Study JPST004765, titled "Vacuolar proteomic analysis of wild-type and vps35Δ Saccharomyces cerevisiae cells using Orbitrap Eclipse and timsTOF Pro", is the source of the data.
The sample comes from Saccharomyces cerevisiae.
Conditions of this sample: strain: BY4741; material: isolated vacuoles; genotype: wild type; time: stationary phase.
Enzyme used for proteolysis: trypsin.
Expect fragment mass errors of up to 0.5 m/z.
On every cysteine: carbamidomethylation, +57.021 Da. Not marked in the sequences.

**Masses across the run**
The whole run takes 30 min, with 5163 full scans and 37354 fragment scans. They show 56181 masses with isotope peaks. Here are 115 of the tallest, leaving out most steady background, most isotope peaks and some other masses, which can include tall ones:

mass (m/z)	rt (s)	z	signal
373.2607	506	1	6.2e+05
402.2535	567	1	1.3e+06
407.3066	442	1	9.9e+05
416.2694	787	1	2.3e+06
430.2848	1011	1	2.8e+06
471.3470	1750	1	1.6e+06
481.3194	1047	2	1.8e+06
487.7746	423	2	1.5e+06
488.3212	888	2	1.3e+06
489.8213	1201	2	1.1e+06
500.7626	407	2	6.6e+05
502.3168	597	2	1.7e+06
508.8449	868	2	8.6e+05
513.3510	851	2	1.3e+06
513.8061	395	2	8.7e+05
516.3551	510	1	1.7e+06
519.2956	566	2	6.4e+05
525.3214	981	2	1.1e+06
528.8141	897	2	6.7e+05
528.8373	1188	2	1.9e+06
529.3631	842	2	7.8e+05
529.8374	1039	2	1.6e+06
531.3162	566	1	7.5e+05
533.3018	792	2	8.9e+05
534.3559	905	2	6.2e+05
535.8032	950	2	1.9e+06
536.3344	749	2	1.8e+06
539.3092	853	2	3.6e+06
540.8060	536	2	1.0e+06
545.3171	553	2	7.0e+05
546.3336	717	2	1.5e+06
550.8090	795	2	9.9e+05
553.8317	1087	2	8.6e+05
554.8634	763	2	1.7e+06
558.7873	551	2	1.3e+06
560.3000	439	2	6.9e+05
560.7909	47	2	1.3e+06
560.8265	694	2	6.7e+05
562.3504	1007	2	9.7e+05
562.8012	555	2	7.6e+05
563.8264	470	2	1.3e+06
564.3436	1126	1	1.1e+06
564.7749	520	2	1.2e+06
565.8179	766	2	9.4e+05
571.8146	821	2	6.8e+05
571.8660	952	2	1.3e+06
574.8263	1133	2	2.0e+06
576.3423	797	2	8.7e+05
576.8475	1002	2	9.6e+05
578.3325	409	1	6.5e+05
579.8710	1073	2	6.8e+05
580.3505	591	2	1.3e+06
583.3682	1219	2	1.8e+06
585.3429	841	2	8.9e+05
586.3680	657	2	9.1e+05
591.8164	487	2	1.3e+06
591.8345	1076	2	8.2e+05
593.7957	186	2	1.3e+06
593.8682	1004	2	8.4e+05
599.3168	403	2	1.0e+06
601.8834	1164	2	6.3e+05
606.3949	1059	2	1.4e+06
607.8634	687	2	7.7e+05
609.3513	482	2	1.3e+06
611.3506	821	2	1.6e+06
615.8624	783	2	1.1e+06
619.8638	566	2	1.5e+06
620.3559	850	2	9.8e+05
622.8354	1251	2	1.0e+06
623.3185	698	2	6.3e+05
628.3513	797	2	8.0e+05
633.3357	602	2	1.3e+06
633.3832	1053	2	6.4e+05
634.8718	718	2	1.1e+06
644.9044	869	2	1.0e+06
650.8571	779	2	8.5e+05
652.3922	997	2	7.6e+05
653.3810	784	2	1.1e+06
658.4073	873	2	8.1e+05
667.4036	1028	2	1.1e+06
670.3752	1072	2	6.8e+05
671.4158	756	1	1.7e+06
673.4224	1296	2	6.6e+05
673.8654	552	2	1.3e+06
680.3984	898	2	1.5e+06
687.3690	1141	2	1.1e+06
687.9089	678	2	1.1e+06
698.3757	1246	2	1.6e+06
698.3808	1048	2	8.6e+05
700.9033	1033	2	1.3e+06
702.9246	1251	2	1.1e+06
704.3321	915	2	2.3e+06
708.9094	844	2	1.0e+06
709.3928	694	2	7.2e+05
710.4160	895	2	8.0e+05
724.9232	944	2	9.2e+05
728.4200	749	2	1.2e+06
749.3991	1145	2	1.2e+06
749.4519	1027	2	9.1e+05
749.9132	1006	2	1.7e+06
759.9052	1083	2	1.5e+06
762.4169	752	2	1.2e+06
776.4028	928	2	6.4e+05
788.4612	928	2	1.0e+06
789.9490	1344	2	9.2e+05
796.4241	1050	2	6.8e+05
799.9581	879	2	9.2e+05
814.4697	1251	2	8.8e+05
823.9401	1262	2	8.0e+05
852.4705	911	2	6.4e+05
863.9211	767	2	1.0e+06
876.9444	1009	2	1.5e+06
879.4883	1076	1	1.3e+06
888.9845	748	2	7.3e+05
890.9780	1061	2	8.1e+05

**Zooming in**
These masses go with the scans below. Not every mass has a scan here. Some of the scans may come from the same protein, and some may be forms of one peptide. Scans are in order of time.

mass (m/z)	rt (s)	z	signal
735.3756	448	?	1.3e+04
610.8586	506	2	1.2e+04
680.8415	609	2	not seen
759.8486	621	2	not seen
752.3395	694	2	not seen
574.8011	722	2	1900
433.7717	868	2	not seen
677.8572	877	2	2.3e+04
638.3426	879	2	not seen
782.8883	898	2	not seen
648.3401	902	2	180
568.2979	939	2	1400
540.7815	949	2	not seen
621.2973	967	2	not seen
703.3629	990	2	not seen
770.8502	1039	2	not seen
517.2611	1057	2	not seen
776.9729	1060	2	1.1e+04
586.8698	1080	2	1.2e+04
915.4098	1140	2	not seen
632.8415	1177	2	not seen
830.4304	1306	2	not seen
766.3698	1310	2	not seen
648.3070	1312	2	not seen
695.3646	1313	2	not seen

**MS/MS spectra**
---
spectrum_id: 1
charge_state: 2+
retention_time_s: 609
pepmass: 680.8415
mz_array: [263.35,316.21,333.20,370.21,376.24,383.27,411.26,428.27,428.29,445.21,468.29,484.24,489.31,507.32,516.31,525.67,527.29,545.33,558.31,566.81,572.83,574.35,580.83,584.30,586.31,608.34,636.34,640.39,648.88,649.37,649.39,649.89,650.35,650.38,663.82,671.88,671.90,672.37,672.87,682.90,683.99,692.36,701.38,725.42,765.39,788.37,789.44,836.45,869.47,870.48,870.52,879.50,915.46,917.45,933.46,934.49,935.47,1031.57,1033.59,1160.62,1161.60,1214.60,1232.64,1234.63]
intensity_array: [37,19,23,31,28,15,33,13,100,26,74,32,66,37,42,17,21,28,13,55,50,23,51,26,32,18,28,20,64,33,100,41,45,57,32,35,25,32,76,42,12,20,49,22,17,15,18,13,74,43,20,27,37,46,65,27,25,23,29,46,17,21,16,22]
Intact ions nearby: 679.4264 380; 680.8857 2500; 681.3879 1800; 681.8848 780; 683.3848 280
Peak assignments: y3 +NDK at 376.24; y4 +L at 489.31; y5 +M[+15.9949] at 636.34; y6 +E at 765.39; y6^2 at 383.27; y7 +A at 836.45; y8 +P at 933.46; y11 +ADL at 1232.64; b4 at 428.29; b7 +PAE at 725.42; b11 at 1214.60; b4-NH3 at 411.26; b5-H2O at 507.32; prec-H2O^2 at 671.88; y8 13C at 934.49
Putative peptide: KADLPAEM[+15.9949]LNDK
Certainty: 99%
Next best: none
Source protein: Hypoxanthine-guanine phosphoribosyltransferase (HPT1, Q04178)

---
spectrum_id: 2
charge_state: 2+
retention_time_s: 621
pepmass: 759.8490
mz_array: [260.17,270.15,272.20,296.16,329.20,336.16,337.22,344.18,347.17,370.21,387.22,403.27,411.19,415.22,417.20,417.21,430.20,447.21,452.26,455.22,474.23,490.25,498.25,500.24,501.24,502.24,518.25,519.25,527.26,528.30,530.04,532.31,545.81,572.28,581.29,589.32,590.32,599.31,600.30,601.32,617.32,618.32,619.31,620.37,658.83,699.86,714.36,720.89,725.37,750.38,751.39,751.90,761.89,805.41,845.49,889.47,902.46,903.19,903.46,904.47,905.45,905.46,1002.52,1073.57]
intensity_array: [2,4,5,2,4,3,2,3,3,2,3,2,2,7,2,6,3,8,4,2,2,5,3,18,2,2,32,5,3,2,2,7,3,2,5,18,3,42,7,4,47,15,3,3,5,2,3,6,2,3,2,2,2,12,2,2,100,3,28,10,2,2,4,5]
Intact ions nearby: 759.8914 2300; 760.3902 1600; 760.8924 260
Peak assignments: y3 +EVR at 403.27; y4 +E at 532.31; y7 +GTD at 805.41; y8 +P at 902.46; b4 at 447.21; b5 +A at 518.25; b6 +V at 617.32; b7 +P at 714.36; b5-H2O at 500.24; b6-H2O at 599.31; a5 at 490.25; a6 at 589.32; b5 13C at 519.25; b6 13C at 618.32
Putative peptide: TTEDAVPGTDEEVR
Certainty: 99%
Next best: none
Source protein: Tricalbin-3 (TCB3, Q03640)

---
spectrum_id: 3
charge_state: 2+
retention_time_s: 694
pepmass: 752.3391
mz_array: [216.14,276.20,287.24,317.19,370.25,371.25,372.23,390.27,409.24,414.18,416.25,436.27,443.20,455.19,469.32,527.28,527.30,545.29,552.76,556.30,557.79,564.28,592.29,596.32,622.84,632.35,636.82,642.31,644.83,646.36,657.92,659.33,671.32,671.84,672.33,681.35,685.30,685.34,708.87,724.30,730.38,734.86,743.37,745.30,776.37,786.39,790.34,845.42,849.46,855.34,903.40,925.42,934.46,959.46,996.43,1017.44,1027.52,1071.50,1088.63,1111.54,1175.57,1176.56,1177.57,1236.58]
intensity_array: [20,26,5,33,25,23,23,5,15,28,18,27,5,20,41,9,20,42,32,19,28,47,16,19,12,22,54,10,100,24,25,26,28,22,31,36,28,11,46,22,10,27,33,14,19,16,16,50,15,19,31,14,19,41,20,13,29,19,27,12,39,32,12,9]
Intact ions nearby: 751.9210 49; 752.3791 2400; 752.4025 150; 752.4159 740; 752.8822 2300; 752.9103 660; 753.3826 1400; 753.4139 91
Peak assignments: y3 +TLH at 370.25; y4 +V at 469.32; y6 +NM[+15.9949] at 730.38; y7 +D at 845.42; y8 +N at 959.46; y9 +E at 1088.63; y10 +S at 1175.57; y11^2 +L at 644.83; y13^2 +GA at 708.87; b3 +SGA at 216.14; b5 +LS at 416.25; b6 +E at 545.29; b7 +N at 659.33; y9-NH3 at 1071.50; b6-H2O at 527.30; b7-NH3 at 642.31; b10-H2O at 1017.44; prec-H2O^2 at 743.37; y10 13C at 1176.56
Putative peptide: SGALSENDNM[+15.9949]VTLH
Certainty: 99%
Next best: none
Source protein: H/ACA ribonucleoprotein complex subunit CBF5 (CBF5, P33322)

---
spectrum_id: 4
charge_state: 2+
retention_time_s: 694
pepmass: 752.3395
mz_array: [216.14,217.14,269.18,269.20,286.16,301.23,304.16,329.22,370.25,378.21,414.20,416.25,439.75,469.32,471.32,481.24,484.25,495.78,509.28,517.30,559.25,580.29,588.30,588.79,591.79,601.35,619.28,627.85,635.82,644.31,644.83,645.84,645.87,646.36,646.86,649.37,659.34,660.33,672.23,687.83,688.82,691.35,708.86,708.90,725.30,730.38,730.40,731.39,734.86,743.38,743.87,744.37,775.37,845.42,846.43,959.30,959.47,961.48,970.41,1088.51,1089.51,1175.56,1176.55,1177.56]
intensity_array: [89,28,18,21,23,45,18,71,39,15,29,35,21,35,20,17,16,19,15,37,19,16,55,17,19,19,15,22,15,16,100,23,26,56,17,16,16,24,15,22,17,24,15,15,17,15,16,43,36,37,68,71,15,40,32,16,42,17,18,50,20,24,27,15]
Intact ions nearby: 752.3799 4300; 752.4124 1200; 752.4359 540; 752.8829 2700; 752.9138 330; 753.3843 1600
The same precursor as scan 3 and at about the same time. The peaks in common include that scan's y4, y6, y7, y8, y9, y10, y11^2 and y13^2.
Peak assignments: y2 +LH at 269.20; y3 +T at 370.25; y4 +V at 469.32; y6 +NM[+15.9949] at 730.40; y7 +D at 845.42; y8 +N at 959.47; y9 +E at 1088.51; y10 +S at 1175.56; y10^2 at 588.30; y11^2 +L at 644.83; y13^2 +GA at 708.86; b3 +SGA at 216.14; b4 +L at 329.22; b5 +S at 416.25; b7 +EN at 659.34; a4 at 301.23; a6 at 517.30; prec-H2O^2 at 743.38; y9 13C at 1089.51
Putative peptide: SGALSENDNM[+15.9949]VTLH
Certainty: 99%
Next best: none
Source protein: H/ACA ribonucleoprotein complex subunit CBF5 (CBF5, P33322)

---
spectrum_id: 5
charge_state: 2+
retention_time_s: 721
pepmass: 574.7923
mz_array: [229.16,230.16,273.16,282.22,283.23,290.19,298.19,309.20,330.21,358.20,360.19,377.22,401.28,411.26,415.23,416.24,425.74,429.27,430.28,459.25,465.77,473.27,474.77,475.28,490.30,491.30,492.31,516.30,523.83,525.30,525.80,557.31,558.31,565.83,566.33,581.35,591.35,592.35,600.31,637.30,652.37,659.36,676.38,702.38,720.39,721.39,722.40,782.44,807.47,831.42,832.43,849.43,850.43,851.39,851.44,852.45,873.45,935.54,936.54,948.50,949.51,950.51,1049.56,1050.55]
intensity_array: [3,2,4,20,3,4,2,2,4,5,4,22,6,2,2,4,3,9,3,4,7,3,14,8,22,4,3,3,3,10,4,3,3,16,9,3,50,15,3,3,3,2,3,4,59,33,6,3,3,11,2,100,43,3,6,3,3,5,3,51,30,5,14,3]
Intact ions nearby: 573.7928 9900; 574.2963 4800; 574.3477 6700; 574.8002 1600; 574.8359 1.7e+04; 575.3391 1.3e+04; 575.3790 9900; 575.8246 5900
Peak assignments: y2 +DR at 290.19; y3 +S at 377.22; y4 +L at 490.30; y5 +T at 591.35; y6 +E at 720.39; y7 +E at 849.43; y8 +V at 948.50; y8^2 at 474.77; y9 +T at 1049.56; y9^2 at 525.30; b4 at 429.27; b5 +E at 558.31; b6 +T at 659.36; y2-NH3 at 273.16; y3-NH3 at 360.19; y4-NH3 at 473.27; y6-H2O at 702.38; y7-H2O at 831.42; b3-H2O at 282.22; b4-H2O at 411.26; a4 at 401.28; prec-H2O^2 at 565.83; b4 13C at 430.28; y4 13C at 491.30; y5 13C at 592.35; y6 13C at 721.39; y7 13C at 850.43; y8 13C at 949.51; y9 13C at 1050.55
Putative peptide: VTVEETLSDR
Certainty: 99%
Next best: none
Source protein: Tricalbin-3 (TCB3, Q03640)

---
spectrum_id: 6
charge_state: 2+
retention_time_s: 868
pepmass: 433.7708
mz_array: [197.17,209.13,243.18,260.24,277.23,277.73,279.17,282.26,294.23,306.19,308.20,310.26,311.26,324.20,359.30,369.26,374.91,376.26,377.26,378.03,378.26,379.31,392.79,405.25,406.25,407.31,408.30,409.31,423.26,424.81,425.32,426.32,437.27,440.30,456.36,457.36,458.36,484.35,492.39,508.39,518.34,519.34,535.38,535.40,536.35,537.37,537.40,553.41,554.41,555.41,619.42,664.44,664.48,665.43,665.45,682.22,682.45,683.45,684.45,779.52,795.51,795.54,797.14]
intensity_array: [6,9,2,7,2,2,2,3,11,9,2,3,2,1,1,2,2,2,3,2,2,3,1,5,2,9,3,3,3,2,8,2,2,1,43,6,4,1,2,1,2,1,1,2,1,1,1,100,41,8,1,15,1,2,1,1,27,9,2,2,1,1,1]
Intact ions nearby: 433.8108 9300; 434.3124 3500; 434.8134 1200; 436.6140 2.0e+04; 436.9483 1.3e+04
Peak assignments: y2 +IK at 260.24; y4 +PV at 456.36; y5 +P at 553.41; y5^2 at 277.23; y6 +E at 682.45; y2-NH3 at 243.18; y6-H2O at 664.44; prec-H2O^2 at 424.81; y4 13C at 457.36; y5 13C at 554.41; y6 13C at 683.45
Putative peptide: ALEPPVIK
Certainty: 99%
Next best: none
Source protein: Cell division control protein 42 (CDC42, P19073)

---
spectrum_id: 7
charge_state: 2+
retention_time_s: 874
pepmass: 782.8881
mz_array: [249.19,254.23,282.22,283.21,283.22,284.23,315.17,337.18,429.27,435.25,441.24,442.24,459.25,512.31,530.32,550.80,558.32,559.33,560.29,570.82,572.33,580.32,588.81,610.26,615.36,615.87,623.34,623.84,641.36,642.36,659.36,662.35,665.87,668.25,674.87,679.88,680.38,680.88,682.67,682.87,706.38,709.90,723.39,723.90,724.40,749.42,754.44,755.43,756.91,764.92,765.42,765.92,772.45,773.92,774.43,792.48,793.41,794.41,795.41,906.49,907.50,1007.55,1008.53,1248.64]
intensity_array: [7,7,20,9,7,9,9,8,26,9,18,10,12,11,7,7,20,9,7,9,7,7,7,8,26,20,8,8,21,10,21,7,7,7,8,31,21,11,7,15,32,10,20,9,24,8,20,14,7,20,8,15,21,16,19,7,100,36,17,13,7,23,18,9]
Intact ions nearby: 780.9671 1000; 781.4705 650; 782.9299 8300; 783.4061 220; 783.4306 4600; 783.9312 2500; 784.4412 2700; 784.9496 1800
Against scan 5, the neutral mass is about 416.19 Da heavier. Shared peaks include scan 5's b4, b5 and b6. Moved by the same mass, divided by the ion's charge: scan 5's y2 to 706.38 (y6 here), y3 to 793.41 (y7 here), y4 to 906.49 (y8 here), y5 to 1007.55 (y9 here), y8^2 to 682.87 (y12^2 here).
Peak assignments: y4 at 435.25; y6 +DR at 706.38; y7 +S at 793.41; y8 +L at 906.49; y9 +T at 1007.55; y12^2 +VEE at 682.87; b4 at 429.27; b5 +E at 558.32; b6 +T at 659.36; b7 +L at 772.45; b11^2 at 615.36; b12^2 +E at 679.88; b13^2 +S at 723.39; y11-NH3 at 1248.64; b3-H2O at 282.22; b6-H2O at 641.36; b7-H2O at 754.44; a5 at 530.32; prec-H2O^2 at 773.92; b5 13C at 559.33; b6-H2O 13C at 642.36; y7 13C at 794.41; y8 13C at 907.50; y9 13C at 1008.53
Putative peptide: VTVEETLSDRVEST
Certainty: 99%
Next best: none
Source protein: Tricalbin-3 (TCB3, Q03640)

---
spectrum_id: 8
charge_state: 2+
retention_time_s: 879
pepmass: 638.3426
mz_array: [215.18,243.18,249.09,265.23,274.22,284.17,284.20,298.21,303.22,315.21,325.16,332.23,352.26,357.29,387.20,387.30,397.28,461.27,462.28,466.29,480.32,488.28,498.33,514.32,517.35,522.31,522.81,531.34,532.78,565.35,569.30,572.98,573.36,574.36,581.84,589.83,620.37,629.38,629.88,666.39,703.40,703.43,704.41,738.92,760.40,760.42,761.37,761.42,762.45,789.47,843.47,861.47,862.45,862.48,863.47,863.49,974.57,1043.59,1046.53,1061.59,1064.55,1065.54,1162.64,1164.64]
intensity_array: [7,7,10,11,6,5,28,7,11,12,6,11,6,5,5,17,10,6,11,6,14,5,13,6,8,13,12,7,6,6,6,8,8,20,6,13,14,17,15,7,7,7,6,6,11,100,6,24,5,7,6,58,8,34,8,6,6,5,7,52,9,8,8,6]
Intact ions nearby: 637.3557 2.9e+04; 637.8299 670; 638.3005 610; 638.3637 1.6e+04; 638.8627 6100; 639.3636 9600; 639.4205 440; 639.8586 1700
Peak assignments: y3 +NAK at 332.23; y4 +E at 461.27; y5 +L at 574.36; y6 +E at 703.40; y6^2 at 352.26; y7 +G at 760.42; y8 +T at 861.47; y9 +L at 974.57; y10 +S at 1061.59; y10^2 at 531.34; y11 +T at 1162.64; y11^2 at 581.84; b2 +IT at 215.18; b6 at 573.36; y3-NH3 at 315.21; y8-H2O at 843.47; y10-H2O at 1043.59; y10-H2O^2 at 522.31; b3-H2O at 284.20; b4-H2O at 397.28; b5-H2O at 498.33; a3 at 274.22; a4 at 387.30; prec-H2O^2 at 629.38; y7 13C at 761.37; y8 13C at 862.45
Putative peptide: ITSLTGELENAK
Certainty: 99%
Next best: none
Source protein: Sorting nexin-4 (SNX4, P47057)

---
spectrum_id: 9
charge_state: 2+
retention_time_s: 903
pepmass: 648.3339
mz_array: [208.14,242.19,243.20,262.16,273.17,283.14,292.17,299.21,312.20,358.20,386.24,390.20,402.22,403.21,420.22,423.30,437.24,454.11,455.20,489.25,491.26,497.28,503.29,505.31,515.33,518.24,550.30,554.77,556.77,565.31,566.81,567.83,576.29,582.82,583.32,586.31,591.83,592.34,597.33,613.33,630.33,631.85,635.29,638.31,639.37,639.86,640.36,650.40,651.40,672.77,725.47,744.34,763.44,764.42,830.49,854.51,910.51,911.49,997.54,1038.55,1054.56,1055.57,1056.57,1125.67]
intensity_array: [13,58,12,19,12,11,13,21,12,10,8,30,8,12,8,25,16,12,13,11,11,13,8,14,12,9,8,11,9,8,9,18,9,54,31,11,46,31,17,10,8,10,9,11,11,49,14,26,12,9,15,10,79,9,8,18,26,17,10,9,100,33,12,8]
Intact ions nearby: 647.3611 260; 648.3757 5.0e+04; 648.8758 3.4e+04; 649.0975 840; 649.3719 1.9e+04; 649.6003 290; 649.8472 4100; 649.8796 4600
Peak assignments: y3 +YIK at 423.30; y6 +NPE at 763.44; y7 +F at 910.51; y8 +S at 997.54; y9 +G at 1054.56; y10^2 +Q at 591.83; b2 +LQ at 242.19; b3 +G at 299.21; b4 +S at 386.24; b7 +FNP at 744.34; y10-H2O^2 at 582.82; b5-H2O at 515.33; b6-NH3 at 630.33; a4 at 358.20; a5 at 505.31; prec-H2O^2 at 639.37; y6 13C at 764.42; y7 13C at 911.49; y9 13C at 1055.57
Putative peptide: LQGSFNPEYIK
Certainty: 99%
Next best: none
Source protein: Tricalbin-3 (TCB3, Q03640)

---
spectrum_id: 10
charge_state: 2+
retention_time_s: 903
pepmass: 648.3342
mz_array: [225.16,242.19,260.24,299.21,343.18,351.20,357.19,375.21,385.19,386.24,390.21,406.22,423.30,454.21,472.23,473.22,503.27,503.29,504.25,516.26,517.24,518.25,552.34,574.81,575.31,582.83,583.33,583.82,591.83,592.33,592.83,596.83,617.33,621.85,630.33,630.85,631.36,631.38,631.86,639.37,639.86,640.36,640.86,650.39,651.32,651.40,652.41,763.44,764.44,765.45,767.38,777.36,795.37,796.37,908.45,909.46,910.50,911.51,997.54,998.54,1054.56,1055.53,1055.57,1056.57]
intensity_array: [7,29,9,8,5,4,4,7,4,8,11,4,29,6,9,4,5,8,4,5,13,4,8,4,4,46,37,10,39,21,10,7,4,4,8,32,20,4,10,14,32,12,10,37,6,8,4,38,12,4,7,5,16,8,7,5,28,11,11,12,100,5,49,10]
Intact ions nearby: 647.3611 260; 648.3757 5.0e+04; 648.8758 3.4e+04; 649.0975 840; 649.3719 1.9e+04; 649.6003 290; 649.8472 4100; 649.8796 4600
The same precursor as scan 9 and at about the same time. The peaks in common include scan 9's b3, b4, y3, y6, y7, y8, y9 and y10^2.
Peak assignments: y2 +IK at 260.24; y3 +Y at 423.30; y4 +E at 552.34; y6 +NP at 763.44; y7 +F at 910.50; y8 +S at 997.54; y9 +G at 1054.56; y10^2 +Q at 591.83; b2 +LQ at 242.19; b3 +G at 299.21; b4 +S at 386.24; y3-NH3 at 406.22; y5-H2O at 631.36; y10-H2O^2 at 582.83; b2-NH3 at 225.16; b5-NH3 at 516.26; b6-NH3 at 630.33; prec-H2O^2 at 639.37; y6 13C at 764.44; y7 13C at 911.51; y9 13C at 1055.53
Putative peptide: LQGSFNPEYIK
Certainty: 99%
Next best: none
Source protein: Tricalbin-3 (TCB3, Q03640)

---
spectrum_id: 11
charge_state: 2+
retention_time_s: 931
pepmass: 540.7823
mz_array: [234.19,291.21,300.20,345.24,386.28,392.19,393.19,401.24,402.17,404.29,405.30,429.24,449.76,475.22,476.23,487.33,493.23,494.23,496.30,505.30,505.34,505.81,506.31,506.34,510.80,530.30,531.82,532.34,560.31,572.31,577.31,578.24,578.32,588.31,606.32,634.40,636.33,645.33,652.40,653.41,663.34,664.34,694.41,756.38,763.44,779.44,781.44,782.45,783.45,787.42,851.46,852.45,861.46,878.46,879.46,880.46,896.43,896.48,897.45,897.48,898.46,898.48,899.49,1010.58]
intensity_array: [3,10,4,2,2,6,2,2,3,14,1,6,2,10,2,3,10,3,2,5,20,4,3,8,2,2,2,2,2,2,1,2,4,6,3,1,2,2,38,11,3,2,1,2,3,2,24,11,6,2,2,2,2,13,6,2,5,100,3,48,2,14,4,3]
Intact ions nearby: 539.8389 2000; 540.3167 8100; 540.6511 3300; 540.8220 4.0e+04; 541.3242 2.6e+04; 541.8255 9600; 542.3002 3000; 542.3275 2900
Peak assignments: y2 +SK at 234.19; y3 +G at 291.21; y4 +L at 404.29; y5 +T at 505.34; y6 +F at 652.40; y7 +E at 781.44; y8 +D at 896.48; b3 +AID at 300.20; b4 +E at 429.24; y4-H2O at 386.28; y5-H2O at 487.33; y7-H2O at 763.44; y8-H2O at 878.46; y4 13C at 405.30; y6 13C at 653.41; y7 13C at 782.45; y8 13C at 897.45
Putative peptide: AIDEFTLGSK
Certainty: 99%
Next best: none
Source protein: Tricalbin-3 (TCB3, Q03640)

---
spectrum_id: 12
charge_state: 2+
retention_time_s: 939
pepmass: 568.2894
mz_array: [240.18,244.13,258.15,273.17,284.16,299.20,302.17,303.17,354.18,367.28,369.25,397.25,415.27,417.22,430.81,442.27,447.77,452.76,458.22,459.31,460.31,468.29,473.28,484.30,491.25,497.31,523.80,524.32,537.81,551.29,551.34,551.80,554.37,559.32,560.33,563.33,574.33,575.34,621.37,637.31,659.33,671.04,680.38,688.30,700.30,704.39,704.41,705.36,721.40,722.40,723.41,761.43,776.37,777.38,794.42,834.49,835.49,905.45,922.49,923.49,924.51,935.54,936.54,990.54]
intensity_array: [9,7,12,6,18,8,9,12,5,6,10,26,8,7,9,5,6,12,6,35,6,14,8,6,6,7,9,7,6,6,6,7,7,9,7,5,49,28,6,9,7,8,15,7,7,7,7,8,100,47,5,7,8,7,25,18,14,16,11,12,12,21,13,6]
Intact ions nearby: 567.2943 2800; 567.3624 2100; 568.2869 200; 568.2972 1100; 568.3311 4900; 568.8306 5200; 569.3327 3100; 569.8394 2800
Peak assignments: y4 at 459.31; y5 +D at 574.33; y6 +F at 721.40; y7 +L at 834.49; y8 +T at 935.54; y8^2 at 468.29; b3 +AET at 302.17; b4 +L at 415.27; y4-NH3 at 442.27; y6-NH3 at 704.41; y9-H2O^2 at 523.80; b3-H2O at 284.16; b4-H2O at 397.25; b6-H2O at 659.33; prec-H2O^2 at 559.32; y4 13C at 460.31; y6 13C at 722.40; y8 13C at 936.54
Putative peptide: AETLFDNGIR
Certainty: 99%
Next best: none
Source protein: Nicotinate phosphoribosyltransferase (NPT1, P39683)

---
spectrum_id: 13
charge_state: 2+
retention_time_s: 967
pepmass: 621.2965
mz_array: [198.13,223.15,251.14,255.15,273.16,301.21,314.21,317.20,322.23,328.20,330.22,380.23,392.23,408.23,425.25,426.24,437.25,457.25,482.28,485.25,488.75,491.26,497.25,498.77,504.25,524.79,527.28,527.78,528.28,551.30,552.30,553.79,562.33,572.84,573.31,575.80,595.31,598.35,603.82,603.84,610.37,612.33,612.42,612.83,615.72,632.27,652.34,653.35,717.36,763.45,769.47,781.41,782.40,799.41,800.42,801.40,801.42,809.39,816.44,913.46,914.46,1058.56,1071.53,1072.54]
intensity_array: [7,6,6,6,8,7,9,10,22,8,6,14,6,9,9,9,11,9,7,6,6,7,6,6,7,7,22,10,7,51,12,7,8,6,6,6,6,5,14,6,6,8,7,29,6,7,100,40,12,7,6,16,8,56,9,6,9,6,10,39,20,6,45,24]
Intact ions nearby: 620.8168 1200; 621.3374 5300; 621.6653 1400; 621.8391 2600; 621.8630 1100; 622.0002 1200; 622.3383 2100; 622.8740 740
Peak assignments: y2 +FR at 322.23; y3 +D at 437.25; y4 +N at 551.30; y5 +T at 652.34; y6 +F at 799.41; y7 +N at 913.46; y7^2 at 457.25; y9 +GT at 1071.53; y6-H2O at 781.41; y9-H2O^2 at 527.28; b5-H2O at 425.25; b5-NH3 at 426.24; b6-NH3 at 573.31; a4 at 301.21; a6 at 562.33; prec-H2O^2 at 612.33; y4 13C at 552.30; y5 13C at 653.35; y6 13C at 800.42; y7 13C at 914.46; y9 13C at 1072.54
Putative peptide: GIGTNFTNDFR
Certainty: 99%
Next best: none
Source protein: Nicotinate phosphoribosyltransferase (NPT1, P39683)

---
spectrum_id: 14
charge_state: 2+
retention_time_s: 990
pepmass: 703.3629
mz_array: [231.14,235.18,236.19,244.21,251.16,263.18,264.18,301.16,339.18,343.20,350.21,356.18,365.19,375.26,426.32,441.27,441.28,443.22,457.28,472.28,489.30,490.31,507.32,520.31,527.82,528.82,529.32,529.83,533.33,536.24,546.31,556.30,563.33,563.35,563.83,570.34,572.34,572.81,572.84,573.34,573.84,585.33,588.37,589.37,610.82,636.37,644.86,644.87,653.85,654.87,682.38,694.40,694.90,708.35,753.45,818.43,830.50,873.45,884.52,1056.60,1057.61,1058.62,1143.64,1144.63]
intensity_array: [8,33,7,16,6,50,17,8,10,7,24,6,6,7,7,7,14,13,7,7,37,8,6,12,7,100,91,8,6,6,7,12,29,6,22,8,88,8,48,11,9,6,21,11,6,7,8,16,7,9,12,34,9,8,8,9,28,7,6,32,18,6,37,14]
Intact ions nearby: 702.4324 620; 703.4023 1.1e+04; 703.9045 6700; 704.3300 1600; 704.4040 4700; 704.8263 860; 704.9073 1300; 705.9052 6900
Peak assignments: y3 +VEK at 375.26; y4 +N at 489.30; y5 +V at 588.37; y7 +EL at 830.50; y9 +PE at 1056.60; y9^2 at 528.82; y10 +S at 1143.64; y10^2 at 572.34; y11^2 +Y at 653.85; b2 +VY at 263.18; b3 +S at 350.21; b7 at 818.43; y4-NH3 at 472.28; y5-H2O at 570.34; y10-H2O^2 at 563.33; y11-H2O^2 at 644.87; a2 at 235.18; prec-H2O^2 at 694.40; y4 13C at 490.31; y5 13C at 589.37; y9 13C at 1057.61; y10 13C at 1144.63
Putative peptide: VYSPEELVNVEK
Certainty: 99%
Next best: none
Source protein: Tricalbin-3 (TCB3, Q03640)

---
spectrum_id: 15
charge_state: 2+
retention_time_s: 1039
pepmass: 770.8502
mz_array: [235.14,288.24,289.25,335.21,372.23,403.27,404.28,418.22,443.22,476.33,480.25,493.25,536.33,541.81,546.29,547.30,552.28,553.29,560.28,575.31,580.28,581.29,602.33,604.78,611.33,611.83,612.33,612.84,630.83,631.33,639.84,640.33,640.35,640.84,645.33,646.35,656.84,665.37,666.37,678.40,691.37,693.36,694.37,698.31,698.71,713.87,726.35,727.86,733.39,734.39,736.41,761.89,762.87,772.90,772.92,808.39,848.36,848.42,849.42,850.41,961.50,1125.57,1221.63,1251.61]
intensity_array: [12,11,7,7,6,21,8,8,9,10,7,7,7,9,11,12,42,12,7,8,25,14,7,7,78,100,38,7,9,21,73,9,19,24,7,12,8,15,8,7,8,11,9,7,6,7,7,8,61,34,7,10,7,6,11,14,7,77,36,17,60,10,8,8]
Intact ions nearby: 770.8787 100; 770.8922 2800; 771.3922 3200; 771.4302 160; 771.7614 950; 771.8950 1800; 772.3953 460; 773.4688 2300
Peak assignments: y2 +IR at 288.24; y3 +D at 403.27; y5 +EN at 646.35; y6 +S at 733.39; y7 +D at 848.42; y8 +L at 961.50; y10 +PY at 1221.63; y10^2 at 611.33; y11^2 +G at 639.84; b5 at 580.28; b6 +L at 693.36; b7 +D at 808.39; y10-H2O^2 at 602.33; y11-H2O^2 at 630.83; a2 at 235.14; a5 at 552.28; a6 at 665.37; prec-H2O^2 at 761.89; y3 13C at 404.28; y6 13C at 734.39; y7 13C at 849.42
Putative peptide: DFGPYLDSENDIR
Certainty: 99%
Next best: none
Source protein: Vacuolar fusion protein MON1 (MON1, P53129)

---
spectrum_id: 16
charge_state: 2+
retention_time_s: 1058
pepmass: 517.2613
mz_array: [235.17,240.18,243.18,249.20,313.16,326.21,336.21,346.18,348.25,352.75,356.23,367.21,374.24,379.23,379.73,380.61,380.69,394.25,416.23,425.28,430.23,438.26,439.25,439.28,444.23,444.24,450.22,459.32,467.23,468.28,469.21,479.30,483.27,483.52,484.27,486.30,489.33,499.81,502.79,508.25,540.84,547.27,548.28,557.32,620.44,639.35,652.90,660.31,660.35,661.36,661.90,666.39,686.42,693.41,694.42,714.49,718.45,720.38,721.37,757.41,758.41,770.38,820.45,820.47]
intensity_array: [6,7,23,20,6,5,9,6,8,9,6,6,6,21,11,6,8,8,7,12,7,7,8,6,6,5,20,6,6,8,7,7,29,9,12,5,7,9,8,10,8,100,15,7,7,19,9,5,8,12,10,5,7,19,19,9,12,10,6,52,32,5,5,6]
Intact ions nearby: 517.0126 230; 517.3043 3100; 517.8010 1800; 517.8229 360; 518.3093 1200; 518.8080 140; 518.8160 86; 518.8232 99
Peak assignments: y2 +M[+15.9949]F at 313.16; y3 +H at 450.22; y4 +P at 547.27; y5 +L at 660.35; y6 +P at 757.41; y6^2 at 379.23; b3 +IYP at 374.24; b3-H2O at 356.23; a2 at 249.20; a3 at 346.18; prec-H2O^2 at 508.25; y4 13C at 548.28; y6 13C at 758.41
Putative peptide: IYPLPHM[+15.9949]F
Certainty: 99%
Next best: none
Source protein: Succinate dehydrogenase [ubiquinone] iron-sulfur subunit, mitochondrial (SDH2, P21801)

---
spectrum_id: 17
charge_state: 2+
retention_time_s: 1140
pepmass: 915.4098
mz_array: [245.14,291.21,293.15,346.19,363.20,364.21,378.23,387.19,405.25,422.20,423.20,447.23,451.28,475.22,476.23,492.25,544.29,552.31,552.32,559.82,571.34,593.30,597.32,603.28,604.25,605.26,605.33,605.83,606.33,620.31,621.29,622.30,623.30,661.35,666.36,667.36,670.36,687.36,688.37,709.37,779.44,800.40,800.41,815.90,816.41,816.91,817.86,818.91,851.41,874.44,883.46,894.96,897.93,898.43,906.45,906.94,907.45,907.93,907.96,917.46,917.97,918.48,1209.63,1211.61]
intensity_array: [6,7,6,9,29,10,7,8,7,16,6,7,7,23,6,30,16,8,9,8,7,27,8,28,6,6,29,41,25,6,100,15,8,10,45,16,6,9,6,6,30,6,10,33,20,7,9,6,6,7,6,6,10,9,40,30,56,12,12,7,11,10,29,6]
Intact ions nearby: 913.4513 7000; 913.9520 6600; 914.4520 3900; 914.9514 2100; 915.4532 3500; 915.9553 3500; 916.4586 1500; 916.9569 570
Peak assignments: y3 +GSK at 291.21; y4 +N at 405.25; y5 +F at 552.32; y6 +N at 666.36; y7 +L at 779.44; y10 +PM[+15.9949]W at 1209.63; y10^2 at 605.33; y13^2 +YEE at 815.90; y14^2 +A at 851.41; b3 +QAY at 363.20; b4 +E at 492.25; b5 +E at 621.29; y4-H2O at 387.19; b3-NH3 at 346.19; b4-NH3 at 475.22; b5-H2O at 603.28; a5 at 593.30; prec-H2O^2 at 906.45; b3 13C at 364.21; b4-NH3 13C at 476.23; b5 13C at 622.30; y6 13C at 667.36
Putative peptide: QAYEEPM[+15.9949]WLNFNGSK
Certainty: 99%
Next best: none
Source protein: Tricalbin-3 (TCB3, Q03640)

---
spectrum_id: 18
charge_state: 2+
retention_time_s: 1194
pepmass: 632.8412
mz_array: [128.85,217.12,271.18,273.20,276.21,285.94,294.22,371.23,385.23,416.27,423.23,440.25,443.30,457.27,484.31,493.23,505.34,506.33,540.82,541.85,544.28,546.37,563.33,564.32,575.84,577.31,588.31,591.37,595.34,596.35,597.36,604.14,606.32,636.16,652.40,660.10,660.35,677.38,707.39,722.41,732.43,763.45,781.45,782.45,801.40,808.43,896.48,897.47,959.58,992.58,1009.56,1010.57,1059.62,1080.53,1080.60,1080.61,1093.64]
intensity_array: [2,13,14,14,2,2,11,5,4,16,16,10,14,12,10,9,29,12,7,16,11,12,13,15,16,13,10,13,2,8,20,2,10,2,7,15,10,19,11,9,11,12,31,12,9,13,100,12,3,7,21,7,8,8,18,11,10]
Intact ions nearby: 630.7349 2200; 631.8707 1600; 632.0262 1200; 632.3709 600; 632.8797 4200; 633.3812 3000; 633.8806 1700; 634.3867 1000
Against scan 11, this peptide measures about 184.12 Da heavier. Shared peaks include scan 11's y5, y6, y7 and y8. Shifted by that mass: scan 11's b3 to 484.31 (b5 here).
Peak assignments: y5 at 505.34; y6 +F at 652.40; y7 +E at 781.45; y8 +D at 896.48; y9 +I at 1009.56; y10 +A at 1080.60; y10^2 at 540.82; y11^2 +L at 597.36; b5 at 484.31; y2-NH3 at 217.12; y3-H2O at 273.20; y7-H2O at 763.45; y9-NH3 at 992.58; b6-H2O at 595.34; a7 at 732.43; y5 13C at 506.33; y7 13C at 782.45; y8 13C at 897.47; y9 13C at 1010.57
Putative peptide: ALAIDEFTLGSK
Certainty: 99%
Next best: none
Source protein: Tricalbin-3 (TCB3, Q03640)

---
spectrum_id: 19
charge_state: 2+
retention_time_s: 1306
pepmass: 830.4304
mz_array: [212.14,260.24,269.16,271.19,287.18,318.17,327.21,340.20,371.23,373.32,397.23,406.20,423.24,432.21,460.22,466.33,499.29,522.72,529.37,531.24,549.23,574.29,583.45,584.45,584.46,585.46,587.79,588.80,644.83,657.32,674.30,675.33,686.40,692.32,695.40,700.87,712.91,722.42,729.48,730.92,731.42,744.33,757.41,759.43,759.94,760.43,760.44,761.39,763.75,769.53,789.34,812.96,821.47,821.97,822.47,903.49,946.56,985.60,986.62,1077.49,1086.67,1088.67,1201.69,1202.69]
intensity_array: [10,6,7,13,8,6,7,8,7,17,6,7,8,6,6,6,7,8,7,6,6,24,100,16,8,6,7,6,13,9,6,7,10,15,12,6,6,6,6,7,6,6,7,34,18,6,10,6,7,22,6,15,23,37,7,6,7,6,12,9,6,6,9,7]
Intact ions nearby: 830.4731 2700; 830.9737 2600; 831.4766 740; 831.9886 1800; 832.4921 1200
Peak assignments: y2 +LK at 260.24; y3 +L at 373.32; y5 +PL at 583.45; y6 +W at 769.53; y8 +SE at 985.60; y9 +T at 1086.67; y10 +D at 1201.69; y12^2 +ST at 695.40; y13^2 +A at 730.92; y14^2 +G at 759.43; b4 at 271.19; b7 +STD at 574.29; b8 +T at 675.33; b11 +SEW at 1077.49; y12-H2O^2 at 686.40; b5-H2O at 340.20; b8-H2O at 657.32; b9-H2O at 744.33; prec-H2O^2 at 821.47; y5 13C at 584.45; y10 13C at 1202.69
Putative peptide: AAGASTDTSEWPLLLK
Certainty: 99%
Next best: none
Source protein: H/ACA ribonucleoprotein complex subunit CBF5 (CBF5, P33322)

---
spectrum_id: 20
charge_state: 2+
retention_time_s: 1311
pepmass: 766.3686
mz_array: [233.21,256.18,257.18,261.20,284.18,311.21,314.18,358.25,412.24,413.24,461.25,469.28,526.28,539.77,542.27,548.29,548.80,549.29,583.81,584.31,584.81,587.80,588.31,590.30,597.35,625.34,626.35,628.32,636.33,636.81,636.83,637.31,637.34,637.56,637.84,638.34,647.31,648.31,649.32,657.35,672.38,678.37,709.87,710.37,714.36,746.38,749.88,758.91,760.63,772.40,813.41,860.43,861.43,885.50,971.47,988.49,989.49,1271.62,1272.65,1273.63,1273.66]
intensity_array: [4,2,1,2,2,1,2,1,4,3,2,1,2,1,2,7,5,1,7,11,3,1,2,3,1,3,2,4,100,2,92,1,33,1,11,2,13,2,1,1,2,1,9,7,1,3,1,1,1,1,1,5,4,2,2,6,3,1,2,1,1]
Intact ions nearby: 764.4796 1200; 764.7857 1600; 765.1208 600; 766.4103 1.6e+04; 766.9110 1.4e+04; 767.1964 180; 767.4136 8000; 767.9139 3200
Peak assignments: y3 +HAS at 314.18; y4 +F at 461.25; y5 +E at 590.30; y6 +G at 647.31; y7 +V at 746.38; y8 +N at 860.43; y9 +Q at 988.49; y11^2 +PW at 636.33; y12^2 +F at 709.87; b2 +LF at 261.20; b7 at 885.50; y9-NH3 at 971.47; b4-H2O at 526.28; a2 at 233.21; y6 13C at 648.31; y9 13C at 989.49
Putative peptide: LFPWQNVGEFHAS
Certainty: 99%
Next best: none
Source protein: Tricalbin-3 (TCB3, Q03640)

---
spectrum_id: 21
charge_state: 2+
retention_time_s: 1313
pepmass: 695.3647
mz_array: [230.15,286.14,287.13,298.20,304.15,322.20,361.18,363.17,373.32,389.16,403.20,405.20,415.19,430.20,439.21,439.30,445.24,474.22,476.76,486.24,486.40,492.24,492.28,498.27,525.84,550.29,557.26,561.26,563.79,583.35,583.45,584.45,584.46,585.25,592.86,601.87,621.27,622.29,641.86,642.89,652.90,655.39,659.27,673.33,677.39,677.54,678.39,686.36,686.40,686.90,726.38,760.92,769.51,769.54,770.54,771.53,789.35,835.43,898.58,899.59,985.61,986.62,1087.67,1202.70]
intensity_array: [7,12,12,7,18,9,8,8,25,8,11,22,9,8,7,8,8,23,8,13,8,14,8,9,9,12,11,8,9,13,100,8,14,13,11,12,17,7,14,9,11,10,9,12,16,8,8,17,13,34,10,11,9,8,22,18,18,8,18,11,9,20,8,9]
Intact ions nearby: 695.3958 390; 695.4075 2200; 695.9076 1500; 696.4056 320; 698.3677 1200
Against scan 19, this peptide measures about 270.13 Da lighter. The peaks in common include scan 19's y3, y5, y6 and y8. Moved by the same mass: that scan's b7 to 304.15 (b3 here), b8 to 405.20 (b4 here).
Peak assignments: y3 +LLK at 373.32; y4 +L at 486.40; y5 +P at 583.45; y6 +W at 769.51; y7 +E at 898.58; y8 +S at 985.61; b3 +STD at 304.15; b4 +T at 405.20; b5 +S at 492.24; b6 +E at 621.27; b3-H2O at 286.14; b5-H2O at 474.22; b7-H2O at 789.35; prec-H2O^2 at 686.36; y5 13C at 584.45; b6 13C at 622.29; y7 13C at 899.59
Putative peptide: STDTSEWPLLLK
Certainty: 99%
Next best: none
Source protein: H/ACA ribonucleoprotein complex subunit CBF5 (CBF5, P33322)

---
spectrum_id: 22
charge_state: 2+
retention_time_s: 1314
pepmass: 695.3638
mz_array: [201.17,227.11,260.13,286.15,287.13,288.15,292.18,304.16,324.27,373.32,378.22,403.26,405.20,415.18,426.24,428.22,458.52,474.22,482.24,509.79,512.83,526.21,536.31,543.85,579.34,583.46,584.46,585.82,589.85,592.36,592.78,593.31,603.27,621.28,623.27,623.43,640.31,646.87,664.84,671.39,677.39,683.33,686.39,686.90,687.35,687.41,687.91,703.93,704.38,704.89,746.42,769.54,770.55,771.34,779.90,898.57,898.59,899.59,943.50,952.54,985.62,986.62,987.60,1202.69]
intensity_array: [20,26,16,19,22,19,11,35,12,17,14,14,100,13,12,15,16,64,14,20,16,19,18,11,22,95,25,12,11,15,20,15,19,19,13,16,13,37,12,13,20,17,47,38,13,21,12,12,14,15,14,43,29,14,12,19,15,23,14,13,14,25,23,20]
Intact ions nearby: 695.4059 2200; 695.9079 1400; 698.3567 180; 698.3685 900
Same precursor as scan 21 and at about the same time. Recurring here: scan 21's b3, b4, b6, y3, y5, y6, y7 and y8.
Peak assignments: y2 +LK at 260.13; y3 +L at 373.32; y5 +PL at 583.46; y6 +W at 769.54; y7 +E at 898.57; y8 +S at 985.62; y9^2 +T at 543.85; b3 +STD at 304.16; b4 +T at 405.20; b6 +SE at 621.28; b3-H2O at 286.15; b5-H2O at 474.22; b6-H2O at 603.27; prec-H2O^2 at 686.39; y5 13C at 584.46
Putative peptide: STDTSEWPLLLK
Certainty: 99%
Next best: none
Source protein: H/ACA ribonucleoprotein complex subunit CBF5 (CBF5, P33322)

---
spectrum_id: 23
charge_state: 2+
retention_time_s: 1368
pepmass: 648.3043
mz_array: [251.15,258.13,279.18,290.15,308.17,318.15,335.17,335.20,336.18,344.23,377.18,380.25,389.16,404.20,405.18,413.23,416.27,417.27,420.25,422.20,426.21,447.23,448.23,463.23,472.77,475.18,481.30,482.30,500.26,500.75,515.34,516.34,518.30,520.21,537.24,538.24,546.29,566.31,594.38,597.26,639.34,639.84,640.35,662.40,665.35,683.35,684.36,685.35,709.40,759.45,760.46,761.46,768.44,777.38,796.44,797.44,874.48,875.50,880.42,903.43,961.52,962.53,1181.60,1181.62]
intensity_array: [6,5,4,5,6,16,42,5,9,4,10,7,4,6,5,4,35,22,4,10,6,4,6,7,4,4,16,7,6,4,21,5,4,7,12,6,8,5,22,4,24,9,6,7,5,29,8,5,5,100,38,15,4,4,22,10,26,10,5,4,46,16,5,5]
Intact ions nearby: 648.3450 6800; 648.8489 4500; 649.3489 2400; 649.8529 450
Peak assignments: y2 +IF at 279.18; y3 +H at 416.27; y4 +V at 515.34; y5 +F at 662.40; y6 +P at 759.45; y6^2 at 380.25; y7 +D at 874.48; y8 +S at 961.52; y8^2 at 481.30; y10 +GY at 1181.60; b3 +NGY at 335.17; b4 +S at 422.20; b5 +D at 537.24; b8 +PFV at 880.42; b3-NH3 at 318.15; b4-H2O at 404.20; b5-NH3 at 520.21; prec-H2O^2 at 639.34; y4 13C at 516.34; y6 13C at 760.46; y7 13C at 875.50; y8 13C at 962.53
Putative peptide: NGYSDPFVHIF
Certainty: 99%
Next best: none
Source protein: Tricalbin-3 (TCB3, Q03640)

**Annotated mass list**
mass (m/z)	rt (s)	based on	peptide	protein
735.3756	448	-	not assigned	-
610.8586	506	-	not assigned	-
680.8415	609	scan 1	KADLPAEM[+15.9949]LNDK	HPT1
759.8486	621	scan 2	TTEDAVPGTDEEVR	TCB3
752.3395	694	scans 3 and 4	SGALSENDNM[+15.9949]VTLH	CBF5
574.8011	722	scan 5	VTVEETLSDR	TCB3
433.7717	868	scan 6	ALEPPVIK	CDC42
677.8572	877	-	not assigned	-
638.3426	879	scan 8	ITSLTGELENAK	SNX4
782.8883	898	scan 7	VTVEETLSDRVEST	TCB3
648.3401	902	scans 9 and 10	LQGSFNPEYIK	TCB3
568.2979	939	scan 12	AETLFDNGIR	NPT1
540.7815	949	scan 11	AIDEFTLGSK	TCB3
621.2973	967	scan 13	GIGTNFTNDFR	NPT1
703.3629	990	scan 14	VYSPEELVNVEK	TCB3
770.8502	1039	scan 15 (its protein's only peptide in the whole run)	DFGPYLDSENDIR	MON1 (rests on one peptide)
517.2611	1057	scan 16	IYPLPHM[+15.9949]F	SDH2
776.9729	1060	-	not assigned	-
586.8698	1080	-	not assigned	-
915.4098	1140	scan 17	QAYEEPM[+15.9949]WLNFNGSK	TCB3
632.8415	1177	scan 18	ALAIDEFTLGSK	TCB3
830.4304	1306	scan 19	AAGASTDTSEWPLLLK	CBF5
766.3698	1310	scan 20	LFPWQNVGEFHAS	TCB3
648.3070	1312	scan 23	NGYSDPFVHIF	TCB3
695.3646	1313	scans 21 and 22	STDTSEWPLLLK	CBF5

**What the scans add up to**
- Scans 2, 5, 7, 9, 10, 11, 14, 17, 18, 20 and 23: 10 peptides of Tricalbin-3 (TCB3, Q03640). These scans cover residues 170-182, 263-276, 317-328, 520-533, 935-946, 1096-1110, 1152-1162 and 1244-1254 of its 1545 residues.
- Scans 3, 4, 19, 21 and 22: 3 peptides of H/ACA ribonucleoprotein complex subunit CBF5 (CBF5, P33322). These scans cover residues 12-27 and 221-234 of its 483 residues.
- Scans 12 and 13: 2 peptides of Nicotinate phosphoribosyltransferase (NPT1, P39683). These scans cover residues 164-173 and 352-362 of its 429 residues.